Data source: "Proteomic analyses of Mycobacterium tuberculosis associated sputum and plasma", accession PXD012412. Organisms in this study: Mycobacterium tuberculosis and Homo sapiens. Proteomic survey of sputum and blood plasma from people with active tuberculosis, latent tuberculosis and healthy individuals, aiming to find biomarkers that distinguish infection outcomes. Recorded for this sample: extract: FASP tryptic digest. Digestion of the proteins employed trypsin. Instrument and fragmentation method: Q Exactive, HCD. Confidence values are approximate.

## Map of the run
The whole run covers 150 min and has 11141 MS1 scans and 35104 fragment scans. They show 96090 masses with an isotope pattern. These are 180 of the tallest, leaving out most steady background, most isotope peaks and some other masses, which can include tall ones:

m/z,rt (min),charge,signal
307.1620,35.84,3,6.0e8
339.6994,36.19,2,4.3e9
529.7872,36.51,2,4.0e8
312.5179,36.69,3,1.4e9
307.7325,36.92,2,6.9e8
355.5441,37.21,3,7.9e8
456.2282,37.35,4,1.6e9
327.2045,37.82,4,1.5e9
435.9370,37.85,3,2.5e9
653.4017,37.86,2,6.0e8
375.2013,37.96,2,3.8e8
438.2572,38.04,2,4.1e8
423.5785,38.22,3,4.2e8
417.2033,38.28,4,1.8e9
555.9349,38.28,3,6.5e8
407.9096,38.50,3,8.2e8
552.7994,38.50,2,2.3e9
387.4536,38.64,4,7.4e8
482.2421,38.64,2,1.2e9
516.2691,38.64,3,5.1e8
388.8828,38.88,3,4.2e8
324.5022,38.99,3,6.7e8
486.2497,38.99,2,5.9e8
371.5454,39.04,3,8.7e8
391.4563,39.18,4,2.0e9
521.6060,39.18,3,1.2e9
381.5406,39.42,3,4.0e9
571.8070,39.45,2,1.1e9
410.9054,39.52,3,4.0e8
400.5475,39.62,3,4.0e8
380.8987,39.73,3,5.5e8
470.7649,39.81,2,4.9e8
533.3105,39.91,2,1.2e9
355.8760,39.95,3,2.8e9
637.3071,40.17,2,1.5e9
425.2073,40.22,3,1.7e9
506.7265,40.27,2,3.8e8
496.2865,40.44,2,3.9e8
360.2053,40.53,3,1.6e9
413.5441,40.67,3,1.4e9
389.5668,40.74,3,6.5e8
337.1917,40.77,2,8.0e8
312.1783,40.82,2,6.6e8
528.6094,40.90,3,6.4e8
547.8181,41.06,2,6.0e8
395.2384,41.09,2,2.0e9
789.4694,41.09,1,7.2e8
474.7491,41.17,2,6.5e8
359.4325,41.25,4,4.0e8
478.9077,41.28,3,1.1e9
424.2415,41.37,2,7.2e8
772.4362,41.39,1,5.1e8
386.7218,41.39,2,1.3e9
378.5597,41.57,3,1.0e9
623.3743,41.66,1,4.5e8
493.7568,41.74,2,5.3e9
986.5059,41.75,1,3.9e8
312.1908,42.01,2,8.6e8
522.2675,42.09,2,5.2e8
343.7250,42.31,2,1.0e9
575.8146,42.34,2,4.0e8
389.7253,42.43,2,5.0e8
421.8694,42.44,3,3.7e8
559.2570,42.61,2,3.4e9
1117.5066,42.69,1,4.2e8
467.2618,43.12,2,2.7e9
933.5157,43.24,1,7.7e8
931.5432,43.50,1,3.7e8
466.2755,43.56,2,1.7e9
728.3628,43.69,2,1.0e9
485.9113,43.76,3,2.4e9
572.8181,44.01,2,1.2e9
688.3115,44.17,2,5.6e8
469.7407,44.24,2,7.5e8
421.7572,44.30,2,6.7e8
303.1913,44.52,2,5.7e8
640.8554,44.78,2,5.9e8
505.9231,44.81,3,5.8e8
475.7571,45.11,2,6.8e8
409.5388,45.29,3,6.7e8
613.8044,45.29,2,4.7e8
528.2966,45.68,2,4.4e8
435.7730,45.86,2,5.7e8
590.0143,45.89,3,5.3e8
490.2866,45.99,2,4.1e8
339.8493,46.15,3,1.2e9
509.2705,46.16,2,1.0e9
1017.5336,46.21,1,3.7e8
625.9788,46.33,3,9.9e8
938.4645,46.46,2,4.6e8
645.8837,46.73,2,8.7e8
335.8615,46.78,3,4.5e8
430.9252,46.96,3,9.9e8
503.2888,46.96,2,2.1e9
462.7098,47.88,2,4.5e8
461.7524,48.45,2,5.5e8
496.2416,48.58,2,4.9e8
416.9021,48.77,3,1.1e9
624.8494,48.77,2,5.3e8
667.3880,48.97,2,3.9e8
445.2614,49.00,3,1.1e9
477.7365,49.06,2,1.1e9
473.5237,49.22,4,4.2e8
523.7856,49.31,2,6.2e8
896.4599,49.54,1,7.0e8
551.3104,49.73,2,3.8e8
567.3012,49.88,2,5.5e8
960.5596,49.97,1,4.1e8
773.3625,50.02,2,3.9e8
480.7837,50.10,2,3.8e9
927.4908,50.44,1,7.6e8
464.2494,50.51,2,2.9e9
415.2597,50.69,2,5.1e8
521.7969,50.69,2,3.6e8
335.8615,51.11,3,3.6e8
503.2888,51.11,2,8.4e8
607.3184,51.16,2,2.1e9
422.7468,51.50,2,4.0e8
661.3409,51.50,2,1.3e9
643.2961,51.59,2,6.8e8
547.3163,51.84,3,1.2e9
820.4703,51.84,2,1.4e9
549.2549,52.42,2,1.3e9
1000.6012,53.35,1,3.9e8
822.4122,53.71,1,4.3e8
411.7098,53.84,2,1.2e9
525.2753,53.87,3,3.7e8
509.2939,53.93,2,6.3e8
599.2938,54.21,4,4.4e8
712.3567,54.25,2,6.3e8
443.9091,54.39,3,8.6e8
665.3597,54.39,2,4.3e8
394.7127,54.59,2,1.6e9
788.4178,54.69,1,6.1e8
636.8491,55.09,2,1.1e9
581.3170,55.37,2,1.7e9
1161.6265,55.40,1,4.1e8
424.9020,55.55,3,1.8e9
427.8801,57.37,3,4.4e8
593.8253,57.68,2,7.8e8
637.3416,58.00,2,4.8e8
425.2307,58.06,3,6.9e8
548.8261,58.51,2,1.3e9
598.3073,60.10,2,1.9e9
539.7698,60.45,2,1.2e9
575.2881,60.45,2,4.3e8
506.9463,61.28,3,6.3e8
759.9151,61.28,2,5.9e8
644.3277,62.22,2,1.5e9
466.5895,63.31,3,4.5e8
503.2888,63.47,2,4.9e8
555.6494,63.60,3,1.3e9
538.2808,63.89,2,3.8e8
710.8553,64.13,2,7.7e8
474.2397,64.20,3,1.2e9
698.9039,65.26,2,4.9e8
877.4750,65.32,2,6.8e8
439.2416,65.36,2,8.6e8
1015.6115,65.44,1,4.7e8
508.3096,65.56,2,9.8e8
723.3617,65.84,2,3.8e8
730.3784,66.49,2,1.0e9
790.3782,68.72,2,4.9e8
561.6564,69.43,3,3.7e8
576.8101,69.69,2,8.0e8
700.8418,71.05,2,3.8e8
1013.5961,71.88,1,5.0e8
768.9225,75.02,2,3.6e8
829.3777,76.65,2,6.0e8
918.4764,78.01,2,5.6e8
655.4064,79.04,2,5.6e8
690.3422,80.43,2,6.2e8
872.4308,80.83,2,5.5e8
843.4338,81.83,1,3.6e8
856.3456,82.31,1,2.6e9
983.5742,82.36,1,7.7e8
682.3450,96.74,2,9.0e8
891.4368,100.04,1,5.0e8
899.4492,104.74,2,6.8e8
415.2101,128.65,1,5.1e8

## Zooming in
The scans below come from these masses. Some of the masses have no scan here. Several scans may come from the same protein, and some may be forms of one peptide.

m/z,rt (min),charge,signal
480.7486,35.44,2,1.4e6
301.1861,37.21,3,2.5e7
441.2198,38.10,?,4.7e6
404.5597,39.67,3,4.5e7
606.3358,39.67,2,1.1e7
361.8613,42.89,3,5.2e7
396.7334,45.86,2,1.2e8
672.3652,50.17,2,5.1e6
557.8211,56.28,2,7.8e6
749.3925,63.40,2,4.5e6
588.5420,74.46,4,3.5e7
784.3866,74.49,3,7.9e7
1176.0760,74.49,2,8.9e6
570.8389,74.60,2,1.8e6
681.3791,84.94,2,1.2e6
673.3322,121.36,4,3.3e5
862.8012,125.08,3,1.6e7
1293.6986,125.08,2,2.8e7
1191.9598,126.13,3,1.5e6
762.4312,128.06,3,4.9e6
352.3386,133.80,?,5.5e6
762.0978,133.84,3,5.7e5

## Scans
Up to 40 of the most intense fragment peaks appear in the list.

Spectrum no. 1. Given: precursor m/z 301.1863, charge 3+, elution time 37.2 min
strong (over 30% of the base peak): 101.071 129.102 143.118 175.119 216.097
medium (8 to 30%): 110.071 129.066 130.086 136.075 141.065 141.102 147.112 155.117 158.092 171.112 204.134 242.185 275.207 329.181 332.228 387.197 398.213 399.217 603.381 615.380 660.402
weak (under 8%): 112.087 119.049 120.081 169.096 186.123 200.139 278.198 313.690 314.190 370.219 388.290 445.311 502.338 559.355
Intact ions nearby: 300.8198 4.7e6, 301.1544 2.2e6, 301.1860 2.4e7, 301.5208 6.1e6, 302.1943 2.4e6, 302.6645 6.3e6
First choice: GALSQLK[+57.0215]K
ID confidence: likely
Not ruled out: [+57.0215]-GALSQLKK [long shot]
The peaks do not settle the modification site.
Labelled peaks, taking the likeliest candidate: {"y1": 147.112, "y2": 332.228, "y3": 445.311, "y5": 660.402, "b2": 129.066, "b4": 329.181, "y1-H2O": 129.102, "y1-NH3": 130.086, "a2": 101.071}

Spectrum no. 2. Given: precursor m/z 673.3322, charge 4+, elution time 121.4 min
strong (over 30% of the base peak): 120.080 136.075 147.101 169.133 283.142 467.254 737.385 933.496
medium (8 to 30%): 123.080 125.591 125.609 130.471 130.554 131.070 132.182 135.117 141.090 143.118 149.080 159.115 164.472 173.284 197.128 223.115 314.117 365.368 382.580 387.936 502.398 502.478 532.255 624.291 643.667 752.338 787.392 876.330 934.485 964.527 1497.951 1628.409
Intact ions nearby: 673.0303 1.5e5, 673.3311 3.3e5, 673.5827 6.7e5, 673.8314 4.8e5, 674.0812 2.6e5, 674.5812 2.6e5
First choice: none found

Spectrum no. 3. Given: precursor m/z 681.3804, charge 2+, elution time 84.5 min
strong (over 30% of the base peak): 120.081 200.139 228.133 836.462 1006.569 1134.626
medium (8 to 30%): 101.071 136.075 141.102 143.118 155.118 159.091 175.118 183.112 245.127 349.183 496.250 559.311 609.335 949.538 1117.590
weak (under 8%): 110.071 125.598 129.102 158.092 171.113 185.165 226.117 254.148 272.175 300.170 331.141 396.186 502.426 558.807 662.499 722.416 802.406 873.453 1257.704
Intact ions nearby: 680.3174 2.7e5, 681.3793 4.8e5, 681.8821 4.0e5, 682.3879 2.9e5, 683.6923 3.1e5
First choice: NIQGINLLFSSR
ID confidence: near certain
Labelled peaks: {"y1": 175.118, "y3": 349.183, "y4": 496.250, "y5": 609.335, "y6": 722.416, "y7": 836.462, "y8": 949.538, "y9": 1006.569, "y10": 1134.626, "b2": 228.133, "y1-NH3": 158.092, "y2-NH3": 245.127, "y10-NH3": 1117.590, "y10-H2O²⁺": 558.807, "y10-NH3²⁺": 559.311, "b4-NH3": 396.186, "a2": 200.139, "internal-GI-CO": 143.118, "internal-GI": 171.113, "imm Q": 101.071, "imm F": 120.081}

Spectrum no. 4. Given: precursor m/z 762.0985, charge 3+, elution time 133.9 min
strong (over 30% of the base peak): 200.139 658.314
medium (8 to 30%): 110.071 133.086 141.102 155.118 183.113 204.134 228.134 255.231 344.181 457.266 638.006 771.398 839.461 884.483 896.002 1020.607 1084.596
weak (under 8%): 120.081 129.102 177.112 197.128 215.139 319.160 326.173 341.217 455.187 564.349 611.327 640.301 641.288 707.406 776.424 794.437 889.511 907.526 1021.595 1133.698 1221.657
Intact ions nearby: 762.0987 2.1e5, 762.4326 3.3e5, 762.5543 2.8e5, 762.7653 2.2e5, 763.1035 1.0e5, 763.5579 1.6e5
First choice: LLYGFLIKANNSWFQSILR picked at isotope +1
ID confidence: toss-up
Labelled peaks: {"b6": 707.406, "imm F": 120.081}

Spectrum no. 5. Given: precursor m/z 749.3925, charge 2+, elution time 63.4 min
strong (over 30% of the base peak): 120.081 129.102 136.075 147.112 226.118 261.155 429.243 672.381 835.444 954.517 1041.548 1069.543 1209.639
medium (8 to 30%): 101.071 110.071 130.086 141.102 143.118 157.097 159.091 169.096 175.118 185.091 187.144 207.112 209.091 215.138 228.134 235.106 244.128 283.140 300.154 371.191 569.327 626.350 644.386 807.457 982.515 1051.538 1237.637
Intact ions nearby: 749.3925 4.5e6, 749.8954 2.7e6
First choice: RGFPTIYFSPANK
ID confidence: near certain
Labelled peaks: {"y1": 147.112, "y2": 261.155, "y4": 429.243, "b6": 672.381, "b7": 835.444, "b8": 982.515, "b9": 1069.543, "b11": 1237.637, "y1-H2O": 129.102, "y1-NH3": 130.086, "y2-NH3": 244.128, "b9-H2O": 1051.538, "a6": 644.386, "a8": 954.517, "a9": 1041.548, "a11": 1209.639, "internal-PA-CO": 141.102, "internal-SP-CO": 157.097, "internal-PA": 169.096, "internal-SP": 185.091, "internal-TI-CO": 187.144, "internal-FS-CO": 207.112, "internal-TI": 215.138, "internal-FS": 235.106, "internal-PAN": 283.140, "imm F": 120.081, "imm Y": 136.075}

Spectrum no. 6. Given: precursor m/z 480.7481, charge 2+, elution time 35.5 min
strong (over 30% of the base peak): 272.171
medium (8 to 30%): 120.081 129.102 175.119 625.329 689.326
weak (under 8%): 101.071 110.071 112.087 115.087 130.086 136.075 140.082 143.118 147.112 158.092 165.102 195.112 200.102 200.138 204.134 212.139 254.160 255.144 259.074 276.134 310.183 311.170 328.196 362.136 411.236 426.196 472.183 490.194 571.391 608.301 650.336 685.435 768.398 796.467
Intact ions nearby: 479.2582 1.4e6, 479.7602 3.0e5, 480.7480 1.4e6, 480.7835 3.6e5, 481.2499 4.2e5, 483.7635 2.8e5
First choice: KAQM[+15.9949]VDPR
ID confidence: near certain
Labelled peaks: {"y1": 175.119, "y2": 272.171, "b2": 200.138, "b3": 328.196, "b6": 689.326, "y1-NH3": 158.092, "y2-H2O": 254.160, "y2-NH3": 255.144, "y7-CH4SO": 768.398, "b3-H2O": 310.183, "b3-NH3": 311.170, "b4-CH4SO": 411.236, "b6-CH4SO": 625.329, "internal-AQ": 200.102, "internal-M[+15.9949]VD": 362.136, "internal-QM[+15.9949]VD": 490.194, "imm Q": 101.071, "imm R-NH3": 112.087}

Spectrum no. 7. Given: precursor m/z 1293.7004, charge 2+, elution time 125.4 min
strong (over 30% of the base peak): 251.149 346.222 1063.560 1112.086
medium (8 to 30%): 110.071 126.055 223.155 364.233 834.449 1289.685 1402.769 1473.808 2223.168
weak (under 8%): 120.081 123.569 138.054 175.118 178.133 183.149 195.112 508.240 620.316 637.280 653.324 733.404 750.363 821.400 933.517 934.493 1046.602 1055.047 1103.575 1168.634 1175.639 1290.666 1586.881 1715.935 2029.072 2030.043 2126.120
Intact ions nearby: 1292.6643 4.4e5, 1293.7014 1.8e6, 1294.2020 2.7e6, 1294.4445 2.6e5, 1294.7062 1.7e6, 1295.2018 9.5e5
First choice: HLLPPPSEELALNELVTLTC[+57.0215]LAR
ID confidence: near certain
Labelled peaks: {"y1": 175.118, "y5": 620.316, "y6": 733.404, "y7": 834.449, "y8": 933.517, "y9": 1046.602, "y10": 1175.639, "y11": 1289.685, "y12": 1402.769, "y13": 1473.808, "y14": 1586.881, "y15": 1715.935, "y18": 2029.072, "y19": 2126.120, "y19²⁺": 1063.560, "y20": 2223.168, "y20²⁺": 1112.086, "y21²⁺": 1168.634, "b2": 251.149, "b3": 364.233, "y19-NH3²⁺": 1055.047, "y20-NH3²⁺": 1103.575, "b3-H2O": 346.222, "a2": 223.155, "internal-PP": 195.112, "internal-PPPSE": 508.240, "internal-PPPSEE": 637.280, "imm H": 110.071}

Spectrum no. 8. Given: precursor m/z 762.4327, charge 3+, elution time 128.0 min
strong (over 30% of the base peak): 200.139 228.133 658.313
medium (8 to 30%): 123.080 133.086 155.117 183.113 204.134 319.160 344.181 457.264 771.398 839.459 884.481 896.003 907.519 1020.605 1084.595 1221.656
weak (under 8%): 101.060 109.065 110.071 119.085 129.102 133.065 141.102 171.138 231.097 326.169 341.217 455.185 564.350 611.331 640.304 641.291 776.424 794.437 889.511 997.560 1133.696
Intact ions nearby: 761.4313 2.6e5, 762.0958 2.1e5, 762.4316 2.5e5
First choice: LLYGFLIKANNSWFQSILR picked at isotope +2
ID confidence: toss-up
Labelled peaks: none made

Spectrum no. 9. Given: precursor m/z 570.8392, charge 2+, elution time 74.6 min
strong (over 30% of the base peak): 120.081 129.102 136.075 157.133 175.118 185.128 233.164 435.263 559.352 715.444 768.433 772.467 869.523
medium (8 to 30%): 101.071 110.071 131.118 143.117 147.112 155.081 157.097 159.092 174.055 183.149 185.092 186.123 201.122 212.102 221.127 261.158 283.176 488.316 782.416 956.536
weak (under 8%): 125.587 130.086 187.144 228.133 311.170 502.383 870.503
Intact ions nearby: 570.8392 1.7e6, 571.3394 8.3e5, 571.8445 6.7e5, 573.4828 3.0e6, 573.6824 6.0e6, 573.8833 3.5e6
First choice: ALSPGGVASLLR
ID confidence: near certain
Labelled peaks: {"y1": 175.118, "y4": 488.316, "y5": 559.352, "y7": 715.444, "y8": 772.467, "y9": 869.523, "y9²⁺": 435.263, "y10": 956.536, "b2": 185.128, "a2": 157.133, "internal-GV-CO": 129.102, "internal-PG": 155.081, "internal-GV": 157.097, "internal-SP": 185.092, "internal-LS": 201.122, "internal-PGG": 212.102, "internal-GVA": 228.133, "internal-PGGV": 311.170}

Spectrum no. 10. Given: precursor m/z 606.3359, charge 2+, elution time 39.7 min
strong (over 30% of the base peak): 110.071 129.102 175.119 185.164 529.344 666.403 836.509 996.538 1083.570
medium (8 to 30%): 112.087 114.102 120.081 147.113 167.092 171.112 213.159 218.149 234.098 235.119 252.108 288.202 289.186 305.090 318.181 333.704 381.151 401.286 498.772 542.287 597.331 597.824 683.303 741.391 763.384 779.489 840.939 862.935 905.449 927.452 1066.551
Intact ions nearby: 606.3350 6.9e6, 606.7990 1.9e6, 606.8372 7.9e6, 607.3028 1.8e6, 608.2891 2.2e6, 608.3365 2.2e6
First choice: KSC[+57.0215]GLHQLLR
ID confidence: near certain
Labelled peaks: {"y1": 175.119, "y2": 288.202, "y3": 401.286, "y4": 529.344, "y5": 666.403, "y5²⁺": 333.704, "y6": 779.489, "y7": 836.509, "y8": 996.538, "y8²⁺": 498.772, "y9": 1083.570, "y9²⁺": 542.287, "y9-NH3": 1066.551, "p-H2O²⁺": 597.331, "p-NH3²⁺": 597.824, "internal-GL": 171.112, "internal-SC[+57.0215]G": 305.090, "imm H": 110.071, "imm R-NH3": 112.087}

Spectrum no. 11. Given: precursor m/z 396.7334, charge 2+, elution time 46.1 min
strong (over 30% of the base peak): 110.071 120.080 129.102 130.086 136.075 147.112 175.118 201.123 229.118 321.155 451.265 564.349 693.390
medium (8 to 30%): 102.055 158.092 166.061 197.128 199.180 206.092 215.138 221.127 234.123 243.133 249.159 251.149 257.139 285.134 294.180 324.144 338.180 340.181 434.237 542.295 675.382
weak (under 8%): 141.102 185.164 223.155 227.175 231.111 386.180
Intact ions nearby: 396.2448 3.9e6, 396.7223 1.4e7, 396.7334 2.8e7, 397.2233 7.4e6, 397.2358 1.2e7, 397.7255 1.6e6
First choice: unassigned

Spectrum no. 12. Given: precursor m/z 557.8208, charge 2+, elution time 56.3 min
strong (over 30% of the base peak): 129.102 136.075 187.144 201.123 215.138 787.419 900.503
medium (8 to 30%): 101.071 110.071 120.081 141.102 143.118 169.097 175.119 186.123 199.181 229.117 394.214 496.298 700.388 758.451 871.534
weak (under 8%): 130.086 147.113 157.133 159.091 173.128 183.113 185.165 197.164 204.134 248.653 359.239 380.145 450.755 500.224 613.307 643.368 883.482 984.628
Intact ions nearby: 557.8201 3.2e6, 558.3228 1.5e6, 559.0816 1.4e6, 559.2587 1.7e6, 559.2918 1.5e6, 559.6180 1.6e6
First choice: TLLSGFHALR
ID confidence: near certain
Labelled peaks: {"y1": 175.119, "y3": 359.239, "y4": 496.298, "y5": 643.368, "y6": 700.388, "y7": 787.419, "y7²⁺": 394.214, "y8": 900.503, "y8²⁺": 450.755, "b2": 215.138, "y8-NH3": 883.482, "a2": 187.144, "internal-LS-CO": 173.128, "internal-LS-H2O": 183.113, "internal-LS": 201.123, "imm H": 110.071, "imm F": 120.081}

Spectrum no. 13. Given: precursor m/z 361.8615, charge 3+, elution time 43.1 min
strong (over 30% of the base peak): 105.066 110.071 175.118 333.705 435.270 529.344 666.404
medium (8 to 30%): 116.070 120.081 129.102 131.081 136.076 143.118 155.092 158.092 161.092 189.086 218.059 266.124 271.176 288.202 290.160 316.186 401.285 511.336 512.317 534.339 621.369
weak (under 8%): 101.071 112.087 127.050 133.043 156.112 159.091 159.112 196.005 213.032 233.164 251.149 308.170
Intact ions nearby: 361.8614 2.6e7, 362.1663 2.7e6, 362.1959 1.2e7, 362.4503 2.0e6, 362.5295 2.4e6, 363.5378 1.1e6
Compared with scan 10, this peptide measures about 128.09 Da lighter. The peaks in common include scan 10's y1, y2, y3, y4, y5 and y5²⁺.
First choice: SC[+57.0215]GLHQLLR
ID confidence: near certain
Labelled peaks: {"y1": 175.118, "y2": 288.202, "y3": 401.285, "y4": 529.344, "y5": 666.404, "y5²⁺": 333.705, "y1-NH3": 158.092, "y2-NH3": 271.176, "y4-H2O": 511.336, "y4-NH3": 512.317, "internal-C[+57.0215]G": 218.059, "internal-LH": 251.149, "internal-HQ": 266.124, "internal-GLH": 308.170, "imm Q": 101.071, "imm H": 110.071, "imm R-NH3": 112.087, "imm C(cam)": 133.043}

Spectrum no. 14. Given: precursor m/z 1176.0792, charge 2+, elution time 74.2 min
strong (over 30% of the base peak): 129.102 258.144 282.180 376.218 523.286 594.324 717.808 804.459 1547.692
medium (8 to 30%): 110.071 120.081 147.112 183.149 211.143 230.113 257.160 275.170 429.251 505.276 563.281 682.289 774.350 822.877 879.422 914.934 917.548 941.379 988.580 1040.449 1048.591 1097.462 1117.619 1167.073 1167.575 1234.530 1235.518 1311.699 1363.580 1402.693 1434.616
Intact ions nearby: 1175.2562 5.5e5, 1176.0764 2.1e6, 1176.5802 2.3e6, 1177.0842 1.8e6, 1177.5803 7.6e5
First choice: KGETFSC[+57.0215]MVGHEALPLAFTQK
ID confidence: near certain
Labelled peaks: {"y1": 147.112, "y2": 275.170, "y3": 376.218, "y4": 523.286, "y5": 594.324, "y7": 804.459, "y8": 917.548, "y9": 988.580, "y10": 1117.619, "y12": 1311.699, "b5": 563.281, "b8": 941.379, "b9": 1040.449, "b10": 1097.462, "b11": 1234.530, "b12": 1363.580, "b12²⁺": 682.289, "b13": 1434.616, "b13²⁺": 717.808, "b14": 1547.692, "b14²⁺": 774.350, "b15²⁺": 822.877, "b16²⁺": 879.422, "b17²⁺": 914.934, "y1-H2O": 129.102, "y2-H2O": 257.160, "y2-NH3": 258.144, "y4-H2O": 505.276, "p-H2O²⁺": 1167.073, "internal-LP-CO": 183.149, "internal-LP": 211.143, "internal-TQ": 230.113, "internal-ALP": 282.180, "internal-PLAF": 429.251, "imm H": 110.071, "imm F": 120.081, "p-H2O²⁺ 13C": 1167.575}

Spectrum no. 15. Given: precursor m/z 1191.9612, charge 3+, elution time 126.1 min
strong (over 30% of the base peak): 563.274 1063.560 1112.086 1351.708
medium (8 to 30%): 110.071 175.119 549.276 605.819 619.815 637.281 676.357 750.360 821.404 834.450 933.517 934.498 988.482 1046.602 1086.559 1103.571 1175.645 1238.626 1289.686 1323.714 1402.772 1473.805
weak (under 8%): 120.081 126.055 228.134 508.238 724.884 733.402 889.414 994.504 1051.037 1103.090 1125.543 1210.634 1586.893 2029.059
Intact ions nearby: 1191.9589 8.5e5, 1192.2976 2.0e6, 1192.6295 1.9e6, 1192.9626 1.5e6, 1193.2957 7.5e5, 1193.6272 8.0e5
Against scan 7, the neutral mass is about 987.48 Da heavier. Shared peaks include scan 7's y10, y11, y12, y13, y14, y18, y19²⁺ and y20²⁺. Moved by the same mass: that scan's b2 to 1238.626 (b11 here), b3 to 1351.708 (b12 here).
First choice: SGNTFRPEVHLLPPPSEELALNELVTLTC[+57.0215]LAR
ID confidence: near certain
Labelled peaks: {"y1": 175.119, "y6": 733.402, "y7": 834.450, "y8": 933.517, "y9": 1046.602, "y10": 1175.645, "y11": 1289.686, "y12": 1402.772, "y13": 1473.805, "y14": 1586.893, "y18": 2029.059, "y19²⁺": 1063.560, "y20²⁺": 1112.086, "b8": 889.414, "b9": 988.482, "b10": 1125.543, "b10²⁺": 563.274, "b11": 1238.626, "b11²⁺": 619.815, "b12": 1351.708, "b12²⁺": 676.357, "b13²⁺": 724.884, "b18²⁺": 994.504, "b19²⁺": 1051.037, "b20²⁺": 1086.559, "y20-H2O²⁺": 1103.090, "y20-NH3²⁺": 1103.571, "a11": 1210.634, "a12": 1323.714, "internal-LN": 228.134, "internal-PPPSE": 508.238, "internal-PPPSEE": 637.281, "imm H": 110.071, "imm F": 120.081}

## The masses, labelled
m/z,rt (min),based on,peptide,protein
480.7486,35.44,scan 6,KAQM[+15.9949]VDPR,MMP9
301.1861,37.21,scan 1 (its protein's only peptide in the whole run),GALSQLK[+57.0215]K (uncertain),"KERA, if the peptide is right (rests on one peptide)"
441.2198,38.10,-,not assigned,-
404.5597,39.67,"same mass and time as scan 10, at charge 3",KSC[+57.0215]GLHQLLR,C4B (or a close relative)
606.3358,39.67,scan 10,KSC[+57.0215]GLHQLLR,C4B (or a close relative)
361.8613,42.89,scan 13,SC[+57.0215]GLHQLLR,C4B (or a close relative)
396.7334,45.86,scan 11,not assigned,-
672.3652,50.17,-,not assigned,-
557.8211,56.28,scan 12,TLLSGFHALR,C4B (or a close relative)
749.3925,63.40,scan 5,RGFPTIYFSPANK,PDIA3
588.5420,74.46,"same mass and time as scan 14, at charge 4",KGETFSC[+57.0215]MVGHEALPLAFTQK,Immunoglobulin alpha-2 heavy chain (P0DOX2) (or a close relative)
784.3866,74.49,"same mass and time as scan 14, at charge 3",KGETFSC[+57.0215]MVGHEALPLAFTQK,Immunoglobulin alpha-2 heavy chain (P0DOX2) (or a close relative)
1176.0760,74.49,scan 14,KGETFSC[+57.0215]MVGHEALPLAFTQK,Immunoglobulin alpha-2 heavy chain (P0DOX2) (or a close relative)
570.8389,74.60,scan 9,ALSPGGVASLLR,C4B (or a close relative)
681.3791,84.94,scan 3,NIQGINLLFSSR,C4B (or a close relative)
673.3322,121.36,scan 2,not assigned,-
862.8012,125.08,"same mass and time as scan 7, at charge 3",HLLPPPSEELALNELVTLTC[+57.0215]LAR,Immunoglobulin alpha-2 heavy chain (P0DOX2) (or a close relative)
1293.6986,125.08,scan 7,HLLPPPSEELALNELVTLTC[+57.0215]LAR,Immunoglobulin alpha-2 heavy chain (P0DOX2) (or a close relative)
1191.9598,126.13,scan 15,SGNTFRPEVHLLPPPSEELALNELVTLTC[+57.0215]LAR,Immunoglobulin alpha-2 heavy chain (P0DOX2) (or a close relative)
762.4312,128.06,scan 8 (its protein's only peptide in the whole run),LLYGFLIKANNSWFQSILR picked at isotope +2 (uncertain),"NCSTN, if the peptide is right (rests on one peptide)"
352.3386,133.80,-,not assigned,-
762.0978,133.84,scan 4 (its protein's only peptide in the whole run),LLYGFLIKANNSWFQSILR picked at isotope +1 (only a guess),"NCSTN, if the peptide is right (rests on one peptide)"

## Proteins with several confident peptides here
- Scans 3, 9, 10, 12 and 13: 5 peptides of Complement C4-B (C4B, P0C0L5). These scans cover residues 95-104, 126-137, 994-1005 and 1489-1498 of its 1744 residues. Each could also come from a close relative.
- Scans 7, 14 and 15: 3 peptides of Immunoglobulin alpha-2 heavy chain (P0DOX2). These scans cover residues 324-355 and 409-429 of its 455 residues. Each could also come from a close relative.